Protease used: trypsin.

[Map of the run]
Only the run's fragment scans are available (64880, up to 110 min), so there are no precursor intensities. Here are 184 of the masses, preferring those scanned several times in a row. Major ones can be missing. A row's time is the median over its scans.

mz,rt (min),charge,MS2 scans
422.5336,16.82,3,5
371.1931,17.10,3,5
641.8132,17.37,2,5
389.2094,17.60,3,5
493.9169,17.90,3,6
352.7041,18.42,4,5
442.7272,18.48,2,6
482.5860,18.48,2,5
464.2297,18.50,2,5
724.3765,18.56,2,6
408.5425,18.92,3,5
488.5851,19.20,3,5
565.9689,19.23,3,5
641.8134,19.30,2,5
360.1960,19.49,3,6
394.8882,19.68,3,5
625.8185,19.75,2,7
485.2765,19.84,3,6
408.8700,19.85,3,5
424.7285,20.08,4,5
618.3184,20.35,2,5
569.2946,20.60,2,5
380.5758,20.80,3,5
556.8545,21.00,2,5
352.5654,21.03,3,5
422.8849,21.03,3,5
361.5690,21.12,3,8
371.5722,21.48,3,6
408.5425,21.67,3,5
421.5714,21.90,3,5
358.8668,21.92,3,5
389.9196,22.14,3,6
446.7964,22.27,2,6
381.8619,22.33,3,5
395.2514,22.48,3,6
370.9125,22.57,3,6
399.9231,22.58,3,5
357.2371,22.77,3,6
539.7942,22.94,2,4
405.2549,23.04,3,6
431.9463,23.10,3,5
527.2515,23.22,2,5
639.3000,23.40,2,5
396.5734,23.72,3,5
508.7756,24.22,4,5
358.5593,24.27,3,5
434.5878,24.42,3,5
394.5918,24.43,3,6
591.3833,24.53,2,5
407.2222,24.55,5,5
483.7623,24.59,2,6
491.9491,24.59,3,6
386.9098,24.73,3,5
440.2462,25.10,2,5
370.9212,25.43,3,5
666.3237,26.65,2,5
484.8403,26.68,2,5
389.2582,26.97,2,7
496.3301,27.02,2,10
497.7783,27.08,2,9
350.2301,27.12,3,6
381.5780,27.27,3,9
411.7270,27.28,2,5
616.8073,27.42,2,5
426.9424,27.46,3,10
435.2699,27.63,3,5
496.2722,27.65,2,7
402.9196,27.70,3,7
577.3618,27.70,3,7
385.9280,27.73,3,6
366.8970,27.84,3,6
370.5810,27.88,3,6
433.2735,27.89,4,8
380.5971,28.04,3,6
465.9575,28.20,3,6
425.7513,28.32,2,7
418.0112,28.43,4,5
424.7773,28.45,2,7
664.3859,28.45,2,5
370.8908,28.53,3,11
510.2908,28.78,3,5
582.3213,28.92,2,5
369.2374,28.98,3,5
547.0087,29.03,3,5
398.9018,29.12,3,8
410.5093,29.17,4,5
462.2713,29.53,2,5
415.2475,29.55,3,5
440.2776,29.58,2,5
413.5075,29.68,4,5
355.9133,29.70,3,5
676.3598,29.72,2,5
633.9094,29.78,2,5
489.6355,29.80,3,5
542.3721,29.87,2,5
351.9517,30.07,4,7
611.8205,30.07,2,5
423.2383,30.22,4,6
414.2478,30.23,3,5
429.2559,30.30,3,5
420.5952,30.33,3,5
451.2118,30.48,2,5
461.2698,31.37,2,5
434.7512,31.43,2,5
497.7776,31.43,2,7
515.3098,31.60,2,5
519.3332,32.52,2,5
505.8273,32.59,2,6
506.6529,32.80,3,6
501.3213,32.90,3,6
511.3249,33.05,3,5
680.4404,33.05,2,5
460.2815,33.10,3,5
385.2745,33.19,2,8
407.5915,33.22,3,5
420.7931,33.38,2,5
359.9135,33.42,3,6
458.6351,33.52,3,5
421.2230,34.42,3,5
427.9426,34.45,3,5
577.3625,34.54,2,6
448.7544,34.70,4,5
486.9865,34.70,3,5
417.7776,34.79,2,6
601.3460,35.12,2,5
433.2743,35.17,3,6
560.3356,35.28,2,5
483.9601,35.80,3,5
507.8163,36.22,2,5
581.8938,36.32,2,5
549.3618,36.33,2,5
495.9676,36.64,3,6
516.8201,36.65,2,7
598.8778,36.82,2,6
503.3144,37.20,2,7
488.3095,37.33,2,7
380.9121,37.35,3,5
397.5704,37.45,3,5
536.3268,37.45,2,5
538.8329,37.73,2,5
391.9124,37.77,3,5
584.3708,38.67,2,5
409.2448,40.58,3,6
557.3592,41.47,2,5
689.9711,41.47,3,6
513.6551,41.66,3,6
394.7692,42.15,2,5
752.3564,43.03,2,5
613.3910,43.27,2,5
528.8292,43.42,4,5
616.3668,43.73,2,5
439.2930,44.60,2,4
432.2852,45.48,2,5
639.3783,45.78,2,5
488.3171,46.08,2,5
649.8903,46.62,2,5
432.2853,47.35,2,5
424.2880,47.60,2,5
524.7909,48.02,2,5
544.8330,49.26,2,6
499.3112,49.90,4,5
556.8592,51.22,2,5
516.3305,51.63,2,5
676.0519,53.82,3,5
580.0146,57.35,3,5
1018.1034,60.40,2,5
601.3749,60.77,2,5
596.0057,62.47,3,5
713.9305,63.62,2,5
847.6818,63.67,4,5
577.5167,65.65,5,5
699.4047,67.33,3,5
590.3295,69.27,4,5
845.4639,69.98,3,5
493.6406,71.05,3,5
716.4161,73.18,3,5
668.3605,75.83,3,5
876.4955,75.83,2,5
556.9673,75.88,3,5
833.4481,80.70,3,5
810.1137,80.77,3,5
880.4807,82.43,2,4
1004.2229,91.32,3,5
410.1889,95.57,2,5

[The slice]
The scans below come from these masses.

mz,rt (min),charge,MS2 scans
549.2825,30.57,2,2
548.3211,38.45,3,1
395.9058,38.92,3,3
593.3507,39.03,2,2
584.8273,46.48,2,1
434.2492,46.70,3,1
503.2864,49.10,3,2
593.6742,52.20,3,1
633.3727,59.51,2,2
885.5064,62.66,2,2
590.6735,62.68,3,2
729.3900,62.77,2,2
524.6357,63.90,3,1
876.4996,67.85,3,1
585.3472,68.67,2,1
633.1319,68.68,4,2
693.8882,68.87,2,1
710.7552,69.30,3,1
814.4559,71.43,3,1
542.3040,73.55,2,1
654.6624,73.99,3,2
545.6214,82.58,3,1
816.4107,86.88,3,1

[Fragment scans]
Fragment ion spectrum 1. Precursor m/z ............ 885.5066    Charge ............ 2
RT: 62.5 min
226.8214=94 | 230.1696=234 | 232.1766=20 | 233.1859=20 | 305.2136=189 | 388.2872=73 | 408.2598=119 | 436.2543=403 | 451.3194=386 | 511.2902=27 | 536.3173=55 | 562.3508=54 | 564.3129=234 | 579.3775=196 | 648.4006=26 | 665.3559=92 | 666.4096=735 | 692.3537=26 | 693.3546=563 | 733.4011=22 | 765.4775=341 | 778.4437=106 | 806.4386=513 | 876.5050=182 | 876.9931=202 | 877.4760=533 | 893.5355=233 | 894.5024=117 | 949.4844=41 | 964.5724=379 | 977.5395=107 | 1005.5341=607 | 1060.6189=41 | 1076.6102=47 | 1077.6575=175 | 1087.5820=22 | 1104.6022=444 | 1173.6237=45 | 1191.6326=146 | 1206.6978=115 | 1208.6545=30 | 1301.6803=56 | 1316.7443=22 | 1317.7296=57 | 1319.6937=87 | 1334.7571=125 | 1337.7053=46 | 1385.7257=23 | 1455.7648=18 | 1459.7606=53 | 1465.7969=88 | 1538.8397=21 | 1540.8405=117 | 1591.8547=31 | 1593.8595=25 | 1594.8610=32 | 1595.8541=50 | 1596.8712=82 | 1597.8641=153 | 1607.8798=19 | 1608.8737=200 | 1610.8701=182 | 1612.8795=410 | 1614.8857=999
ID: (tmtpro)-MQELAQVSQK(tmtpro) [99%]
Fragment assignments:
y1 451.3194
y2 579.3775
y3 666.4096
y4 765.4775
y5 893.5355
y6 964.5724
y7 1077.6575
y8 1206.6978
y9 1334.7571
b1 436.2543
b2 564.3129
b3 693.3546
b4 806.4386
b5 877.4760
b6 1005.5341
b7 1104.6022
b8 1191.6326
b9 1319.6937
y2-NH3 562.3508
y3-H2O 648.4006
y9-H2O 1316.7443
y9-NH3 1317.7296
b7-NH3 1087.5820
b8-H2O 1173.6237
b9-H2O 1301.6803
a1 408.2598
a2 536.3173
a3 665.3559
a4 778.4437
a6 977.5395
a7 1076.6102
parent-H2O 2+ 876.5050
parent-NH3 2+ 876.9931
cleaved tag 305.2136

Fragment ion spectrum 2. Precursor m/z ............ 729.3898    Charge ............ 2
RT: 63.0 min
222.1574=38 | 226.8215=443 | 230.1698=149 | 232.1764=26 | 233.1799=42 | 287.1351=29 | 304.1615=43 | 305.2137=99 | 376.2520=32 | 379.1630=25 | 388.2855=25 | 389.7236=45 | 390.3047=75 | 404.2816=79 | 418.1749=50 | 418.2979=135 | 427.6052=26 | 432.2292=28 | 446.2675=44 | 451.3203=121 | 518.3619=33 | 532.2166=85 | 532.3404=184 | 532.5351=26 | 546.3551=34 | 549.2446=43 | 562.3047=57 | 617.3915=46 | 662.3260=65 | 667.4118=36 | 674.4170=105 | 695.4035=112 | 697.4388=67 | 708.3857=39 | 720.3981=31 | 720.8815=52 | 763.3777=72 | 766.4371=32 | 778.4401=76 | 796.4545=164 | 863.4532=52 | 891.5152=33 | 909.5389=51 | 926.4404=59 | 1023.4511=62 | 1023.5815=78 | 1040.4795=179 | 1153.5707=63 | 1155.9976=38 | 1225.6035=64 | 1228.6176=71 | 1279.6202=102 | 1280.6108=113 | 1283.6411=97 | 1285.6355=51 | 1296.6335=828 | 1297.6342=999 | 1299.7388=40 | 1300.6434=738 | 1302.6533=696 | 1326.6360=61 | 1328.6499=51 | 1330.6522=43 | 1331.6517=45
ID: (tmtpro)-LNYTINMER [99%]
Fragment assignments:
y2 304.1615
y4 549.2446
y5 662.3260
y6 763.3777
y7 926.4404
y8 1040.4795
b1 418.2979
b2 532.3404
b3 695.4035
b4 796.4545
b5 909.5389
b6 1023.5815
y2-NH3 287.1351
y3-NH3 418.1749
y4-NH3 532.2166
y8-NH3 1023.4511
b4-H2O 778.4401
b5-H2O 891.5152
a1 390.3047
a3 667.4118
parent-NH3 2+ 720.8815
internal NYT 379.1630
cleaved tag 305.2137

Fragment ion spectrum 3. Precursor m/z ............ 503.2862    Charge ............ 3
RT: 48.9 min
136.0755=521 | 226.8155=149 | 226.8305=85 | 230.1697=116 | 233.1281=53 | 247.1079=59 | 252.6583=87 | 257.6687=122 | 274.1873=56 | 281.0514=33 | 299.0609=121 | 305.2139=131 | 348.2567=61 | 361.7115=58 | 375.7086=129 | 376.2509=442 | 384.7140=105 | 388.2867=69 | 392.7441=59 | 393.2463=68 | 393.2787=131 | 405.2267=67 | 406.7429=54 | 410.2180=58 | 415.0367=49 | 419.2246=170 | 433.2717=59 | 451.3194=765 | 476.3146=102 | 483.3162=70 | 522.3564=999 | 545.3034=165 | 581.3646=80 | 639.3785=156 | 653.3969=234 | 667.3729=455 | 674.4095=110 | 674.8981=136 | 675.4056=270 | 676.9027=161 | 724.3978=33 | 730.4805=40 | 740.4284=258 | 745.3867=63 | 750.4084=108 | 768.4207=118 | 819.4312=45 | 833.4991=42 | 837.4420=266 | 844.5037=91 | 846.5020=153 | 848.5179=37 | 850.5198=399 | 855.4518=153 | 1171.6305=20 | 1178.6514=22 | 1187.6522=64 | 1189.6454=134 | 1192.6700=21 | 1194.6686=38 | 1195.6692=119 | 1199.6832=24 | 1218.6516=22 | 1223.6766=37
ID: (tmtpro)-AQYTSMAK(tmtpro) [99%]
Fragment assignments:
y1 451.3194
y2 522.3564
y3 653.3969
y4 740.4284
b1 376.2509
b3 667.3729
b4 768.4207
b5 855.4518
y4-H2O 2+ 361.7115
b4-H2O 750.4084
b5-H2O 837.4420
a1 348.2567
a2 476.3146
a3 639.3785
immonium Y 136.0755
cleaved tag 305.2139

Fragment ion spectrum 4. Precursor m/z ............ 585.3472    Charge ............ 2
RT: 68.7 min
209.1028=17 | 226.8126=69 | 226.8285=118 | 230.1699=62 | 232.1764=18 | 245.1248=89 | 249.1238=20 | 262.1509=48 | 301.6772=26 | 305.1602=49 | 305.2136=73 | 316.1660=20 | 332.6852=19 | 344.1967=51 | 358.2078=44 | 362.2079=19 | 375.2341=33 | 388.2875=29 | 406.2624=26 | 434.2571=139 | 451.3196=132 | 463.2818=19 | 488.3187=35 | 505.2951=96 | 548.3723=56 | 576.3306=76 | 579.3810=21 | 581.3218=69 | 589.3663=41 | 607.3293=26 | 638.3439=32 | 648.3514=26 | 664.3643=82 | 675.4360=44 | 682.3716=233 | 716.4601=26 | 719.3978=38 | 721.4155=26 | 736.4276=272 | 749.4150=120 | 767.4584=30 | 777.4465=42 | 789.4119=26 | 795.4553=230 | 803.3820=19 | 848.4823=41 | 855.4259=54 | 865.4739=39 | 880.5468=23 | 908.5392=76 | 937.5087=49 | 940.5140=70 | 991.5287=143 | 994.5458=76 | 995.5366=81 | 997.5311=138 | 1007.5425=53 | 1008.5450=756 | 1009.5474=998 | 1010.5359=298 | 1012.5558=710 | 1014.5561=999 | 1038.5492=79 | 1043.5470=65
ID: (tmtpro)-EFTLLSR [99%]
Fragment assignments:
y2 262.1509
y3 375.2341
y4 488.3187
y5 589.3663
y6 736.4276
b1 434.2571
b2 581.3218
b3 682.3716
b4 795.4553
b5 908.5392
y2-NH3 245.1248
y3-NH3 358.2078
b3-H2O 664.3643
b4-H2O 777.4465
a1 406.2624
a4 767.4584
a5 880.5468
internal FTL-H2O 344.1967
internal FTL 362.2079
cleaved tag 305.2136

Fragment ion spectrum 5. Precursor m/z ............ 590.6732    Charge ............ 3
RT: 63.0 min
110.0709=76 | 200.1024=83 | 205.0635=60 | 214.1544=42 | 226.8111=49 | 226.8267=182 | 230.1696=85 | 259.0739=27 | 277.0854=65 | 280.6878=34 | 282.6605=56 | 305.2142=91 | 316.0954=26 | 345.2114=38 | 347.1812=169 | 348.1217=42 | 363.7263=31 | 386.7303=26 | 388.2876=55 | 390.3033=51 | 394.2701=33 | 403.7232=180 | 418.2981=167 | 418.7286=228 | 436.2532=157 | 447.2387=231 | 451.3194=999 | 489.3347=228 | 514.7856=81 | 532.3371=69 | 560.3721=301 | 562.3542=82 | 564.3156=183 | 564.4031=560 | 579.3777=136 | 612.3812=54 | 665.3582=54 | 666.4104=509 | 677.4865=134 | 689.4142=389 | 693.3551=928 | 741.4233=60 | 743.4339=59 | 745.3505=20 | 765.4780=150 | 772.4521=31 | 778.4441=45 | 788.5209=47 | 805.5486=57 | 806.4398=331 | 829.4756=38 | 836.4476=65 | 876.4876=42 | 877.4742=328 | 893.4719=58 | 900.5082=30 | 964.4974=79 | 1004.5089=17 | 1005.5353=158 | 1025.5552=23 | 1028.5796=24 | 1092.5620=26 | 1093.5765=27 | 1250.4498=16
The same neutral mass as scan 1, at another charge and at about the same time. Shared peaks include scan 1's b3, b4, b5, b6, y1, y2, y3 and y4.
ID: (tmtpro)-MQELAQVSQK(tmtpro) [99%]
Fragment assignments:
y1 451.3194
y2 579.3777
y3 666.4104
y4 765.4780
b1 436.2532
b2 564.3156
b3 693.3551
b4 806.4398
b5 877.4742
b6 1005.5353
y2-NH3 562.3542
a3 665.3582
a4 778.4441
internal AQ 200.1024
cleaved tag 305.2142
Probable second peptide in the scan: (tmtpro)-IAAEM(ox)GAQIIK(tmtpro) [z=3] - b2 489.3347, b3 560.3721, y2 564.4031, y3 677.4865, b4 689.4142, y4 805.5486, b5 836.4476, b6 893.4719, b8 1092.5620

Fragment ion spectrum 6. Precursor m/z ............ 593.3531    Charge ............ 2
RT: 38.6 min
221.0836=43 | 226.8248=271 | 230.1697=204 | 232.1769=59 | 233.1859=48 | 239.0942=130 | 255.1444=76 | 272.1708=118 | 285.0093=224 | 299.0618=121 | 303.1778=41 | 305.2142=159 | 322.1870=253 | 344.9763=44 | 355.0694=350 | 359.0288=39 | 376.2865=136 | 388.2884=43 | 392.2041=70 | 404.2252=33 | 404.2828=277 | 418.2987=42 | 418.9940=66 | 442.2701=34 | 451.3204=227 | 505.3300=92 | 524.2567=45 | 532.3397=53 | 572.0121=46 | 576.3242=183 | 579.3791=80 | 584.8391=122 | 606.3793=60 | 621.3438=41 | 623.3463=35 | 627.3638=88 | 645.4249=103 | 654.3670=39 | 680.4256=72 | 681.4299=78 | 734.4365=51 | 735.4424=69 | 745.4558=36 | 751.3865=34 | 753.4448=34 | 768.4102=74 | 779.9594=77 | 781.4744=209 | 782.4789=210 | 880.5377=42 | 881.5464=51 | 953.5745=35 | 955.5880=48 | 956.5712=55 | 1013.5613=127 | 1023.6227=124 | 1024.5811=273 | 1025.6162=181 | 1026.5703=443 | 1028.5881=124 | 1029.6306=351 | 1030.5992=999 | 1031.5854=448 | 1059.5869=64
ID: (tmtpro)-INLHTQR [90%]
Fragment assignments:
y2 303.1778
y3 404.2252
y5 654.3670
y6 768.4102
b1 418.2987
b2 532.3397
b3 645.4249
b4 782.4789
b5 2+ 442.2701
y4-NH3 524.2567
y6-NH3 751.3865
parent-NH3 2+ 584.8391
cleaved tag 305.2142

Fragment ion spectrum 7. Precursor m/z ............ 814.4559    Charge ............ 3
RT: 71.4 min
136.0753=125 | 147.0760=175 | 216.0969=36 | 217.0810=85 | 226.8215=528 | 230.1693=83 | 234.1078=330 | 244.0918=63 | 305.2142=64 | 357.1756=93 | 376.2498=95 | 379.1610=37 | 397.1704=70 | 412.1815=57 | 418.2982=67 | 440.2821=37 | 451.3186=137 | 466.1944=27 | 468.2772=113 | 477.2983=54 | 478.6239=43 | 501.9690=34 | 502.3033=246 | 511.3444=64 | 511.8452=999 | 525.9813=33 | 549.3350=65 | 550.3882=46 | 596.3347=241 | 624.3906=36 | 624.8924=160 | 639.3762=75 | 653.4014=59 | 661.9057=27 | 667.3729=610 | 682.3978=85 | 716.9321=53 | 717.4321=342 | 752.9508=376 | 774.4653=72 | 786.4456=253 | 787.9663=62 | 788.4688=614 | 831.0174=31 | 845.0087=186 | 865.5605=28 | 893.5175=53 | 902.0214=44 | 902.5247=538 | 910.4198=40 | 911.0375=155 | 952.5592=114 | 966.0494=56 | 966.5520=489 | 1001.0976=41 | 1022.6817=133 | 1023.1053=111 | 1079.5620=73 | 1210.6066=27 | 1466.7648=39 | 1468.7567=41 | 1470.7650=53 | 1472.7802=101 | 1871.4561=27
ID: (tmtpro)-ATLK(tmtpro)PEGQAALDQLYSQ [99%]
Fragment assignments:
y1 147.0760
y2 234.1078
y3 397.1704
b1 376.2498
b2 477.2983
b4 1022.6817
b4 2+ 511.8452
b6 2+ 624.8924
b7 2+ 653.4014
b8 2+ 717.4321
b9 2+ 752.9508
b10 2+ 788.4688
b11 2+ 845.0087
b12 2+ 902.5247
b13 2+ 966.5520
y2-H2O 216.0969
y2-NH3 217.0810
y3-H2O 379.1610
b12-H2O 2+ 893.5175
internal DQ 244.0918
internal LDQ 357.1756
internal PEGQ 412.1815
immonium Y 136.0753
cleaved tag 305.2142

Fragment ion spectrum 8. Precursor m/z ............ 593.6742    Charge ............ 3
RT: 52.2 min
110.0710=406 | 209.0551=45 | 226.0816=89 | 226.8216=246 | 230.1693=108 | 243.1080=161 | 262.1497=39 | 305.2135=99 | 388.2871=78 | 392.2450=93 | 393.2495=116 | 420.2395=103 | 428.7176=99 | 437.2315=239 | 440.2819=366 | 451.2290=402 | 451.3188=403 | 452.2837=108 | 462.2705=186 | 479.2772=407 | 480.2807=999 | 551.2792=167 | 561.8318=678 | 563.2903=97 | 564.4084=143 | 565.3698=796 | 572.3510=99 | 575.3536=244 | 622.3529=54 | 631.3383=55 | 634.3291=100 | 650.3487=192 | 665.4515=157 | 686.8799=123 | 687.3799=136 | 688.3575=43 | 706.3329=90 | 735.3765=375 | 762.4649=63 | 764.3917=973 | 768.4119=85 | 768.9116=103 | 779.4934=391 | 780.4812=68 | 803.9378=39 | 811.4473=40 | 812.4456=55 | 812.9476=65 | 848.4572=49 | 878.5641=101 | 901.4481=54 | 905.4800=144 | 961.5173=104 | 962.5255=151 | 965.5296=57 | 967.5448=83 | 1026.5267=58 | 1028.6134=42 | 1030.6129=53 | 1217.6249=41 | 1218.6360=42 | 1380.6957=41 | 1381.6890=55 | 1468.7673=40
ID: (tmtpro)-DMVNHVNTLK(tmtpro) [99%]
Fragment assignments:
y1 451.3188
y2 564.4084
y3 665.4515
y4 779.4934
y5 878.5641
b1 420.2395
b2 551.2792
b3 650.3487
b4 764.3917
b5 901.4481
b5 2+ 451.2290
y4-NH3 762.4649
a1 392.2450
a3 622.3529
immonium H 110.0710
cleaved tag 305.2135

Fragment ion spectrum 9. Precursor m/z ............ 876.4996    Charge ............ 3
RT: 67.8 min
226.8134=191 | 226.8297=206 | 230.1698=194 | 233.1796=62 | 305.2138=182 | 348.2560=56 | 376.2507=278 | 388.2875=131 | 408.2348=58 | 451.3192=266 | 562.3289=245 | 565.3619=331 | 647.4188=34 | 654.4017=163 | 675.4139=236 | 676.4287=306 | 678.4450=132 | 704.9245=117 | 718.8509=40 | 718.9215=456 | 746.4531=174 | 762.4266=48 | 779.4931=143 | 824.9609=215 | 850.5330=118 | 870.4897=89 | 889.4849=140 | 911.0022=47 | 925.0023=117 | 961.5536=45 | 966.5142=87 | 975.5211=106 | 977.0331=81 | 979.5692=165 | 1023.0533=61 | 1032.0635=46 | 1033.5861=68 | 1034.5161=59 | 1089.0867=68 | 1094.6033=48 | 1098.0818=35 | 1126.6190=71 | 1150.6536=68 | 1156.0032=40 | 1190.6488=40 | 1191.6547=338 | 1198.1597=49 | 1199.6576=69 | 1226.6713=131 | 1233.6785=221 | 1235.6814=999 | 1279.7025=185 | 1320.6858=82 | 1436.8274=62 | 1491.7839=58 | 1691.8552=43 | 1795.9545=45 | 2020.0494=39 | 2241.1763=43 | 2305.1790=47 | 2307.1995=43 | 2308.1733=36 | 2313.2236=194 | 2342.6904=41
ID: (tmtpro)-AWLAEK(tmtpro)EPDEATINK(tmtpro) [99%]
Fragment assignments:
y1 451.3192
y2 565.3619
y3 678.4450
y4 779.4931
y5 850.5330
y6 979.5692
y7 1094.6033
y8 1191.6547
y9 1320.6858
y12 2+ 977.0331
y13 2+ 1033.5861
y14 2+ 1126.6190
b1 376.2507
b2 562.3289
b3 675.4139
b4 746.4531
b6 2+ 654.4017
b7 1436.8274
b7 2+ 718.9215
b9 2+ 824.9609
b10 2+ 889.4849
b11 2+ 925.0023
b12 2+ 975.5211
b13 2+ 1032.0635
b14 2+ 1089.0867
y6-H2O 961.5536
b12-H2O 2+ 966.5142
b13-H2O 2+ 1023.0533
a1 348.2560
a3 647.4188
parent-H2O 3+ 870.4897
internal AEK(tmtpro)E 762.4266
cleaved tag 305.2138

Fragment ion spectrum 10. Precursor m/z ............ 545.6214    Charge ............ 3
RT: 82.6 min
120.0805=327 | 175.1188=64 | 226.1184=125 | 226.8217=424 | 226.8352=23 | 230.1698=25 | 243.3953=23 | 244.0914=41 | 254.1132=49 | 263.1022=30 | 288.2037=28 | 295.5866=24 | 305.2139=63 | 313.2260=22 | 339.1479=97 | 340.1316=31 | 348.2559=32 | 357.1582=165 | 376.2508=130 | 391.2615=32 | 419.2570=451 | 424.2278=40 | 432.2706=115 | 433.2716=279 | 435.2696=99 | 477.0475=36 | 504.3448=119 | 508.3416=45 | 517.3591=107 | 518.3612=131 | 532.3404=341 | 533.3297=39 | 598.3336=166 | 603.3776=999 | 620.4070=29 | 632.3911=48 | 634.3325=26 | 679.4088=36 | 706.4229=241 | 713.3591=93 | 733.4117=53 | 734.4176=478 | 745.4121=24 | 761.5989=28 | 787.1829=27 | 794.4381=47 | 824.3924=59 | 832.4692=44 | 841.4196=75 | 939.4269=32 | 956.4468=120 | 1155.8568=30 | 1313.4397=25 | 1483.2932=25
ID: (tmtpro)-NIFDQDYFIR [99%]
Fragment assignments:
y1 175.1188
y2 288.2037
y3 435.2696
y4 598.3336
y5 713.3591
y6 841.4196
y7 956.4468
b1 419.2570
b2 532.3404
b3 679.4088
b4 794.4381
y6-NH3 824.3924
y7-NH3 939.4269
a1 391.2615
a2 504.3448
immonium F 120.0805
cleaved tag 305.2139

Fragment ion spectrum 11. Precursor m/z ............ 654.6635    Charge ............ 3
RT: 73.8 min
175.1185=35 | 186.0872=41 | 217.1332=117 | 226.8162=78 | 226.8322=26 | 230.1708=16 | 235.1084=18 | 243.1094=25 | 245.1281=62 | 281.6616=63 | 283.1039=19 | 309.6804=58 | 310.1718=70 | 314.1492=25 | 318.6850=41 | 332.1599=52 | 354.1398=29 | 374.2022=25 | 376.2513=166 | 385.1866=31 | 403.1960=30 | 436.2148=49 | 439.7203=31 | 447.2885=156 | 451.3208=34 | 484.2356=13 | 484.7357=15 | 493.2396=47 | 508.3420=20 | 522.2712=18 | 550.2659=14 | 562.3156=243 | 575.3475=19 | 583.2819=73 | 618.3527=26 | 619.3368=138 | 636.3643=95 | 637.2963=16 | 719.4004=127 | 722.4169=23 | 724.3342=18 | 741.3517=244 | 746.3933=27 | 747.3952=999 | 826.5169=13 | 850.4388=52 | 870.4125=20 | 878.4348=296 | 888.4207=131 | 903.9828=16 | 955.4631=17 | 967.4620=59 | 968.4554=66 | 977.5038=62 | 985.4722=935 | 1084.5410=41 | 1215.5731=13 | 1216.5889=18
ID: (tmtpro)-AADGQMVPFSAFSSSR [99%]
Fragment assignments:
y1 175.1185
y4 436.2148
y5 583.2819
y7 741.3517
y8 888.4207
y9 985.4722
y9 2+ 493.2396
y10 1084.5410
y11 1215.5731
b1 376.2513
b2 447.2885
b3 562.3156
b4 619.3368
b5 747.3952
b6 878.4348
b7 977.5038
y3-NH3 332.1599
y6-NH3 637.2963
y8-H2O 870.4125
y9-H2O 967.4620
y9-NH3 968.4554
y9-H2O 2+ 484.2356
a5 719.4004
a6 850.4388
internal GQ 186.0872
internal PF-CO 217.1332
internal FS 235.1084
internal PF 245.1281
internal PFSA 403.1960
internal PFSAF 550.2659

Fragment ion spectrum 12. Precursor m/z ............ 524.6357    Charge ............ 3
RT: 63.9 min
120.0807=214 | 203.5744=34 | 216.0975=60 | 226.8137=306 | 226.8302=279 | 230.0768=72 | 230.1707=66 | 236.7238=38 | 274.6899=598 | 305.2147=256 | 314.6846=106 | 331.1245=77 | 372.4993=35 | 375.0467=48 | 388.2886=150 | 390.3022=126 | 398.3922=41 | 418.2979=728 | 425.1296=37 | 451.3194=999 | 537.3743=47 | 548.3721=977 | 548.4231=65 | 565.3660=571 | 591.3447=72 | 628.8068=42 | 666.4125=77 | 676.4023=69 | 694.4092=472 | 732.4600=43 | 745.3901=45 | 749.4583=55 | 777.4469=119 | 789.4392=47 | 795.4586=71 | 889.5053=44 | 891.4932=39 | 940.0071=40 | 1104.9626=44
ID: (tmtpro)-LFETNDPK(tmtpro) [99%]
Fragment assignments:
y1 451.3194
y2 548.3721
y2 2+ 274.6899
y4 777.4469
b1 418.2979
b2 565.3660
b3 694.4092
b4 795.4586
b3-H2O 676.4023
b5-H2O 891.4932
a1 390.3022
a2 537.3743
a3 666.4125
internal TN 216.0975
internal ND 230.0768
internal TND 331.1245
immonium F 120.0807
cleaved tag 305.2147

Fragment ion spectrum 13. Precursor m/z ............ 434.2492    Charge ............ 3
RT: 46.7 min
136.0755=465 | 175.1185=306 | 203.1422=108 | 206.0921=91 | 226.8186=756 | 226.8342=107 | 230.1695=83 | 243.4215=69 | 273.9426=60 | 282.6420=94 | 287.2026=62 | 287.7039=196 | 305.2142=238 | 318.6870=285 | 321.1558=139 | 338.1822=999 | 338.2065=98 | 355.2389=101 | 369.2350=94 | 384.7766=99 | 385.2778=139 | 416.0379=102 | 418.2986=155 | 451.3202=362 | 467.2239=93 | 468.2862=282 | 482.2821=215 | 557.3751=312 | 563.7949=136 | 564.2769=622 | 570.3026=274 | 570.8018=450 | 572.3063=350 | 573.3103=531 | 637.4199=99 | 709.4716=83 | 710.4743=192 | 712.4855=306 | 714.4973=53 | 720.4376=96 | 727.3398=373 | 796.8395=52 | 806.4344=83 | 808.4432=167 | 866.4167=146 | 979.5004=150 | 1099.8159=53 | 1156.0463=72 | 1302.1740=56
ID: (tmtpro)-LRYPEYR [99%]
Fragment assignments:
y1 175.1185
y2 338.1822
y3 467.2239
y4 564.2769
y4 2+ 282.6420
y5 727.3398
b1 418.2986
b2 2+ 287.7039
b3 2+ 369.2350
b5 2+ 482.2821
y2-NH3 321.1558
y6-NH3 866.4167
b2-NH3 557.3751
b3-NH3 720.4376
a3 709.4716
immonium Y 136.0755
cleaved tag 305.2142

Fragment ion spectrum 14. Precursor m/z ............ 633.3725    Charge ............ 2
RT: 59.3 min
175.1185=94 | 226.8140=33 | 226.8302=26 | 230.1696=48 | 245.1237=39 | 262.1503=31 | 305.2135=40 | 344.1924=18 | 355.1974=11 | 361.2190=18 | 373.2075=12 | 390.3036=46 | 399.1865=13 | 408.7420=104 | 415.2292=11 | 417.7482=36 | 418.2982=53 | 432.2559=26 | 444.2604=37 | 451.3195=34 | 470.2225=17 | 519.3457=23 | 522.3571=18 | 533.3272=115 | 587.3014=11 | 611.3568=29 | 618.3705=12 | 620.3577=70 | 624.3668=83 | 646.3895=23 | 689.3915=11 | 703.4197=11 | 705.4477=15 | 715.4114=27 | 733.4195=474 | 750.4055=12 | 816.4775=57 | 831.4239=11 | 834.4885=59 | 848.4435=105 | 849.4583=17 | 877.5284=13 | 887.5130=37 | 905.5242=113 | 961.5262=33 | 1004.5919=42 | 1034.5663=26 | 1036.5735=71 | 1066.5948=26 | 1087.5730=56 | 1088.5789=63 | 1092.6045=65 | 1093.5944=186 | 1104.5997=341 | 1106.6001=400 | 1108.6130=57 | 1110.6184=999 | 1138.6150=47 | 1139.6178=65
ID: (tmtpro)-IDSLTAVSR [99%]
Fragment assignments:
y1 175.1185
y2 262.1503
y3 361.2190
y4 432.2559
y6 646.3895
y7 733.4195
y8 848.4435
b1 418.2982
b2 533.3272
b3 620.3577
b5 834.4885
b6 905.5242
b7 1004.5919
y2-NH3 245.1237
y3-NH3 344.1924
y4-NH3 415.2292
y7-H2O 715.4114
y8-NH3 831.4239
b5-H2O 816.4775
b6-H2O 887.5130
a1 390.3036
a6 877.5284
parent-H2O 2+ 624.3668
internal SLTA 373.2075
cleaved tag 305.2135

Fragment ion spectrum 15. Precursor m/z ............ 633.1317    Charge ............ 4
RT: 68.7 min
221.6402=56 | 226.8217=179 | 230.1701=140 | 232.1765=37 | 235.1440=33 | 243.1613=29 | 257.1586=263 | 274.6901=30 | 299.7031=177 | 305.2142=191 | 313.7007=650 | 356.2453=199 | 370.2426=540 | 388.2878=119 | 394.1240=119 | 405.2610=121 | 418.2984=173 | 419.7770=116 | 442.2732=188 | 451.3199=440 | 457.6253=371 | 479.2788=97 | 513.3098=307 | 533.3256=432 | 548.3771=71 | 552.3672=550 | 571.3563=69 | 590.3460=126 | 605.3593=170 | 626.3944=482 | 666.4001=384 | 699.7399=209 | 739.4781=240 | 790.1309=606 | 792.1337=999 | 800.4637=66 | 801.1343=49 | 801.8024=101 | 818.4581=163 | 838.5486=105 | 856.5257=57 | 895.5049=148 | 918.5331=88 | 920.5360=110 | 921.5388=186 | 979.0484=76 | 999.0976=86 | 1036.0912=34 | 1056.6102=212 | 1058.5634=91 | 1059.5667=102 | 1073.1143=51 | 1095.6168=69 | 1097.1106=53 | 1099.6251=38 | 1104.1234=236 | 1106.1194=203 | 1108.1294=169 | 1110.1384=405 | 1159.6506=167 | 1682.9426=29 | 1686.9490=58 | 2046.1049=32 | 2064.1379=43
ID: (tmtpro)-LN(deam)GVELLDK(tmtpro)ETTRK(tmtpro) [98%]
Fragment assignments:
y1 451.3199
y4 2+ 405.2610
y6 3+ 457.6253
y9 2+ 856.5257
y9 3+ 571.3563
y12 2+ 999.0976
y12 3+ 666.4001
y13 2+ 1056.6102
b1 418.2984
b2 533.3256
b3 590.3460
b5 818.4581
b8 1159.6506
y5-NH3 921.5388
cleaved tag 305.2142

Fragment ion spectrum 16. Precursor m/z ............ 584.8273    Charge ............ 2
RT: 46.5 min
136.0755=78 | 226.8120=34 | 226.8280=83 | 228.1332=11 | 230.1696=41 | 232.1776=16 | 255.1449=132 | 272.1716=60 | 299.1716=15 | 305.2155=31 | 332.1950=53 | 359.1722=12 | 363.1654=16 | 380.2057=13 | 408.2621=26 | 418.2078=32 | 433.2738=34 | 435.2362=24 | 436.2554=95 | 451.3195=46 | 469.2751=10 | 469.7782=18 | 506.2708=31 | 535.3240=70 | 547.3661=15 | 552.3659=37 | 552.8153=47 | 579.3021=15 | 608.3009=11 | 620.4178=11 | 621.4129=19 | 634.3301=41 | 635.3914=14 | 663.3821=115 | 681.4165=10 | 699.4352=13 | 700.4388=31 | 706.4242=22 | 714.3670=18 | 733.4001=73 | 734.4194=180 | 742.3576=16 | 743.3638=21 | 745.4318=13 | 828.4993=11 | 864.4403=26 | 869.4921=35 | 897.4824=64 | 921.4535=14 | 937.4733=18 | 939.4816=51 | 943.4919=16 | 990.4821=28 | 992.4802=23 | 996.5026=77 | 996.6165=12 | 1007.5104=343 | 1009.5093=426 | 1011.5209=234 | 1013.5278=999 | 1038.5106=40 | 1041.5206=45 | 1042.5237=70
ID: (tmtpro)-MVQAYPR [99%]
Fragment assignments:
y2 272.1716
y3 435.2362
y4 506.2708
y5 634.3301
y6 733.4001
b1 436.2554
b2 535.3240
b3 663.3821
b4 734.4194
b5 897.4824
y2-NH3 255.1449
y3-NH3 418.2078
a1 408.2621
a3 635.3914
a4 706.4242
a5 869.4921
internal VQA 299.1716
internal QAY 363.1654
immonium Y 136.0755
cleaved tag 305.2155

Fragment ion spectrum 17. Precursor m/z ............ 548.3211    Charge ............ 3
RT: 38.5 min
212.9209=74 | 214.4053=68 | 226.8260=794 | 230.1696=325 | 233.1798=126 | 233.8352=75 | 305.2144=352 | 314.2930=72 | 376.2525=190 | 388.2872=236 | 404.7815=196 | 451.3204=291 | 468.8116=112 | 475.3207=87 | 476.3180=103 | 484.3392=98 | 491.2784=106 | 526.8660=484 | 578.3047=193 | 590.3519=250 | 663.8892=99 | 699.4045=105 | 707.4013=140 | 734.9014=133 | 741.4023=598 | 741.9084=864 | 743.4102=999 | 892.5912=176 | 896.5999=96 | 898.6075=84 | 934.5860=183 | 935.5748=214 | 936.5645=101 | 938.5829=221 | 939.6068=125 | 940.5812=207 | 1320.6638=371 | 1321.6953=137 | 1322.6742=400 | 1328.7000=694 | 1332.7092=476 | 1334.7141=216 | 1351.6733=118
ID: (tmtpro)-AK(tmtpro)QENFAAR [90%]
Fragment assignments:
y5 578.3047
b1 376.2525
b2 2+ 404.7815
b3 2+ 468.8116
b5 2+ 590.3519
b6 2+ 663.8892
b7 2+ 699.4045
cleaved tag 305.2144

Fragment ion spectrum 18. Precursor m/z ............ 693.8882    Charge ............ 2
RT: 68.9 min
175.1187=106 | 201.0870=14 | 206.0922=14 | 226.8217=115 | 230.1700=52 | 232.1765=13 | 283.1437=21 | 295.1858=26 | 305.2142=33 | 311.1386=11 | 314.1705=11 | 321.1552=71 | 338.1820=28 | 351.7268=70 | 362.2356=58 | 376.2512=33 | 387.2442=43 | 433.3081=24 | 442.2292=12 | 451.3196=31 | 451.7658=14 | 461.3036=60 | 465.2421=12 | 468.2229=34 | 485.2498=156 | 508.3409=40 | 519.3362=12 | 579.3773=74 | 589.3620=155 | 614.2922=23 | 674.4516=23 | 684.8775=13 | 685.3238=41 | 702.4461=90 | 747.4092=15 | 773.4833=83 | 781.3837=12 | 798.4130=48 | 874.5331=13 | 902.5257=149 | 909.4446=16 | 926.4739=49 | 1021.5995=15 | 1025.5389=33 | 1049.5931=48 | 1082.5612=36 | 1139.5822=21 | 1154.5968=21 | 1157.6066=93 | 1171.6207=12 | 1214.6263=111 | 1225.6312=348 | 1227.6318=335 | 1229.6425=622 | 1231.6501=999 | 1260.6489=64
ID: (tmtpro)-GVQLAEFYR [99%]
Fragment assignments:
y1 175.1187
y2 338.1820
y3 485.2498
y4 614.2922
y5 685.3238
y6 798.4130
y7 926.4739
y8 1025.5389
b1 362.2356
b2 461.3036
b3 589.3620
b4 702.4461
b5 773.4833
b6 902.5257
b7 1049.5931
y2-NH3 321.1552
y3-NH3 468.2229
y6-NH3 781.3837
y7-NH3 909.4446
a2 433.3081
a4 674.4516
a6 874.5331
a7 1021.5995
parent-H2O 2+ 684.8775
internal LAE 314.1705
internal QLAE 442.2292
cleaved tag 305.2142

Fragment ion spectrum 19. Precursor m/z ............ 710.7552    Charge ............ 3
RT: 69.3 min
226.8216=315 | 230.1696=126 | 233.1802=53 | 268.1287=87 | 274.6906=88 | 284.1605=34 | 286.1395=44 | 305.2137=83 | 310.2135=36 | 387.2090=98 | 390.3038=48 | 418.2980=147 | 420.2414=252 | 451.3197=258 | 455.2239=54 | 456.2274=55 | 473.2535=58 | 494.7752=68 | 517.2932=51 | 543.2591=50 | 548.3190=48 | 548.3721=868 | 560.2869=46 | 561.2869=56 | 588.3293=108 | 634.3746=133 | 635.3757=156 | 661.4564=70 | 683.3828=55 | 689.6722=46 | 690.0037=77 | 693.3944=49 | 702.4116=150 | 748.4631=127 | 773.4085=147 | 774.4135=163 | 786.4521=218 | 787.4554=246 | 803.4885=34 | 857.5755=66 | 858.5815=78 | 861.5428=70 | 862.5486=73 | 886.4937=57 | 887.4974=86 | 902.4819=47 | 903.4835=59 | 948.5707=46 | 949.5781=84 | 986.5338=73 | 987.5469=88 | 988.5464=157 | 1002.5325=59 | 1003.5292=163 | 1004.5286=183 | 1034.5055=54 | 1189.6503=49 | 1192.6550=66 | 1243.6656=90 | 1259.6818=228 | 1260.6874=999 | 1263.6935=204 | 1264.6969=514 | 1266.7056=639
ID: (tmtpro)-DPAQGLTPTSPVIPK(tmtpro) at M+1 [99%]
Fragment assignments:
y1 451.3197
y2 548.3721
y2 2+ 274.6906
y3 661.4564
y5 857.5755
b1 420.2414
b2 517.2932
b3 588.3293
b5 773.4085
b6 886.4937
b7 987.5469
internal PTS-H2O 268.1287
internal SPV 284.1605
internal PTS 286.1395
internal PVI 310.2135
cleaved tag 305.2137
b5 13C 774.4135
y5 13C 858.5815
b6 13C 887.4974
b7 13C 988.5464

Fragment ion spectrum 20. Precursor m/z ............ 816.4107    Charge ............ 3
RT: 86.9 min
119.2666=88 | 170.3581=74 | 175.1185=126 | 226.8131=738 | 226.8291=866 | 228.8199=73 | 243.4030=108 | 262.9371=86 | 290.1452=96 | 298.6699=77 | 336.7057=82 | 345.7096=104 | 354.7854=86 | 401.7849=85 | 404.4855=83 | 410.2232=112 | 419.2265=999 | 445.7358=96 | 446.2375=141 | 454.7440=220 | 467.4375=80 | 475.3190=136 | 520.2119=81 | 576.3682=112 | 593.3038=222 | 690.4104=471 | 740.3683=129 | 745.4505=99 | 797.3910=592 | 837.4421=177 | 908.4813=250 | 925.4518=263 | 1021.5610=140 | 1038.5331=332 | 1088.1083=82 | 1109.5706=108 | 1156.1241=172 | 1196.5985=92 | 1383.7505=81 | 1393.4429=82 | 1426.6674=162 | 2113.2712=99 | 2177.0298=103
ID: (tmtpro)-GLTNM(ox)ALDDSALQGFFGVDR [99%]
Fragment assignments:
y1 175.1185
y2 290.1452
y4 446.2375
y5 593.3038
y6 740.3683
y7 797.3910
y8 925.4518
y9 1038.5331
y10 1109.5706
y11 1196.5985
y13 1426.6674
b2 475.3190
b3 576.3682
b4 690.4104
b5 837.4421
b6 908.4813
b7 1021.5610

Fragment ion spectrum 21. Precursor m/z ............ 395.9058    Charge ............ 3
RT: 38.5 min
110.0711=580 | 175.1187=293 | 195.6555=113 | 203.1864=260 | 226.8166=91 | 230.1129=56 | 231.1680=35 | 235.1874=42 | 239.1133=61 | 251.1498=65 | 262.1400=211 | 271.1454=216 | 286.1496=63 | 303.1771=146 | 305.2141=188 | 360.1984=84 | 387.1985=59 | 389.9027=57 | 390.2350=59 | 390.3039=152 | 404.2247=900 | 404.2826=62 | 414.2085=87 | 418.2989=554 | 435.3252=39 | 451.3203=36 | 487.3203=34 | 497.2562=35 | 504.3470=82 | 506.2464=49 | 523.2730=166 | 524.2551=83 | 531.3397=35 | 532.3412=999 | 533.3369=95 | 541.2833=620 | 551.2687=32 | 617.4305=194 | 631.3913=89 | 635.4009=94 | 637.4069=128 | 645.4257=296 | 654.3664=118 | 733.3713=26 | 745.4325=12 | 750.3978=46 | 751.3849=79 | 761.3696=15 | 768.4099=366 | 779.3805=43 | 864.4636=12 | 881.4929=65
Same neutral mass as scan 6, at another charge and at about the same time. The peaks in common include scan 6's b1, b2, b3, y2, y3, y5 and y6.
ID: (tmtpro)-INLHTQR [99%]
Fragment assignments:
y1 175.1187
y2 303.1771
y3 404.2247
y4 541.2833
y4 2+ 271.1454
y5 654.3664
y6 768.4099
b1 418.2989
b2 532.3412
b3 645.4257
y2-NH3 286.1496
y3-NH3 387.1985
y4-H2O 523.2730
y4-NH3 524.2551
y4-H2O 2+ 262.1400
y6-H2O 750.3978
y6-NH3 751.3849
a1 390.3039
a2 504.3470
a3 617.4305
parent-H2O 3+ 389.9027
internal TQ 230.1129
internal HT 239.1133
internal LH 251.1498
immonium H 110.0711
cleaved tag 305.2141
parent-H2O 3+ 13C 390.2350

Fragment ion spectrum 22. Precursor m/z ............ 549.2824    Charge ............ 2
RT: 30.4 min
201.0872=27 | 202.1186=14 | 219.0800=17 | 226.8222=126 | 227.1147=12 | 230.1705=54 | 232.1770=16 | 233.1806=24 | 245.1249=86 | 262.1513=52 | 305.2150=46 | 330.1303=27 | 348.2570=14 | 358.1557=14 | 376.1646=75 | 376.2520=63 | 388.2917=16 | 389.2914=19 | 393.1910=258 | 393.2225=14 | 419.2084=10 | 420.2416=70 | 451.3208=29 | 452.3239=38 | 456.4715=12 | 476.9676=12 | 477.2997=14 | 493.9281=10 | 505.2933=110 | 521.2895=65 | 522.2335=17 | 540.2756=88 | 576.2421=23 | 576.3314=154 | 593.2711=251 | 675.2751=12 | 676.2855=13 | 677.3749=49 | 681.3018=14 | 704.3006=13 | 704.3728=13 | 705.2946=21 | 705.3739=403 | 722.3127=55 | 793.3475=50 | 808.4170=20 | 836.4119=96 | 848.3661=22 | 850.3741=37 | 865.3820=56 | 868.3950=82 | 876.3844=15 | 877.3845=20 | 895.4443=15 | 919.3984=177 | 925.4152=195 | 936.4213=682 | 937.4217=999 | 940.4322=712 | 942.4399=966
ID: (tmtpro)-AEAEMSR [99%]
Fragment assignments:
y2 262.1513
y3 393.1910
y4 522.2335
y5 593.2711
y6 722.3127
b1 376.2520
b2 505.2933
b3 576.3314
b4 705.3739
b5 836.4119
y2-NH3 245.1249
y3-NH3 376.1646
y5-NH3 576.2421
y6-H2O 704.3006
a1 348.2570
a2 477.2997
a4 677.3749
a5 808.4170
parent-H2O 2+ 540.2756
internal EAE 330.1303
cleaved tag 305.2150

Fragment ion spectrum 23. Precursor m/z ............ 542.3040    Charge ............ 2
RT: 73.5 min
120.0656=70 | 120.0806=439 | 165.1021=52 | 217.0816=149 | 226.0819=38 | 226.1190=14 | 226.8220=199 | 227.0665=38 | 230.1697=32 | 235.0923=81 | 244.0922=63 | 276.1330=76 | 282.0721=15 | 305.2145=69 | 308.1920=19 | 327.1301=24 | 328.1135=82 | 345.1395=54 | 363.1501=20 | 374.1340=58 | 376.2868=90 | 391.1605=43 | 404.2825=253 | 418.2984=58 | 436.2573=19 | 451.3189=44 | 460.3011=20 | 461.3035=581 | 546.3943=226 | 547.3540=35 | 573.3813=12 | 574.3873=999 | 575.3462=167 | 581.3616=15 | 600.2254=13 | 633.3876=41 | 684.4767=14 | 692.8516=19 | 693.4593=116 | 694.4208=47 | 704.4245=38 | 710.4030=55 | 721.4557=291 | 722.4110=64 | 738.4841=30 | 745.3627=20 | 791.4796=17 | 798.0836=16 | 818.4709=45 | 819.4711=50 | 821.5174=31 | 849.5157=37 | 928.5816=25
ID: (tmtpro)-VGLFQDT [98%]
Fragment assignments:
y1 120.0656
y2 235.0923
y3 363.1501
b1 404.2825
b2 461.3035
b3 574.3873
b4 721.4557
b5 849.5157
y2-H2O 217.0816
y3-H2O 345.1395
a1 376.2868
a3 546.3943
a4 693.4593
a5 821.5174
internal QD 244.0922
internal FQ 276.1330
internal FQD 391.1605
immonium F 120.0806
cleaved tag 305.2145

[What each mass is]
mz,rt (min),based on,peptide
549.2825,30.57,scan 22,(tmtpro)-AEAEMSR
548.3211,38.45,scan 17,(tmtpro)-AK(tmtpro)QENFAAR
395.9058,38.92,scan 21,(tmtpro)-INLHTQR
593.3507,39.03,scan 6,(tmtpro)-INLHTQR
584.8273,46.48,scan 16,(tmtpro)-MVQAYPR
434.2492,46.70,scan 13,(tmtpro)-LRYPEYR
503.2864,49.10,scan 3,(tmtpro)-AQYTSMAK(tmtpro)
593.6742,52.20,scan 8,(tmtpro)-DMVNHVNTLK(tmtpro)
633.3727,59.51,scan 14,(tmtpro)-IDSLTAVSR
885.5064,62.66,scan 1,(tmtpro)-MQELAQVSQK(tmtpro)
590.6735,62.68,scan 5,(tmtpro)-MQELAQVSQK(tmtpro)
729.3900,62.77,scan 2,(tmtpro)-LNYTINMER
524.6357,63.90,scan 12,(tmtpro)-LFETNDPK(tmtpro)
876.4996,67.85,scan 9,(tmtpro)-AWLAEK(tmtpro)EPDEATINK(tmtpro)
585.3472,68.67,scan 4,(tmtpro)-EFTLLSR
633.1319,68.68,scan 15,(tmtpro)-LN(deam)GVELLDK(tmtpro)ETTRK(tmtpro)
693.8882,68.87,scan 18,(tmtpro)-GVQLAEFYR
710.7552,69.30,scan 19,(tmtpro)-DPAQGLTPTSPVIPK(tmtpro) at M+1
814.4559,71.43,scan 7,(tmtpro)-ATLK(tmtpro)PEGQAALDQLYSQ
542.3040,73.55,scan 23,(tmtpro)-VGLFQDT
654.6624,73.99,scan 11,(tmtpro)-AADGQMVPFSAFSSSR
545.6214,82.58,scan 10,(tmtpro)-NIFDQDYFIR
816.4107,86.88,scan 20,(tmtpro)-GLTNM(ox)ALDDSALQGFFGVDR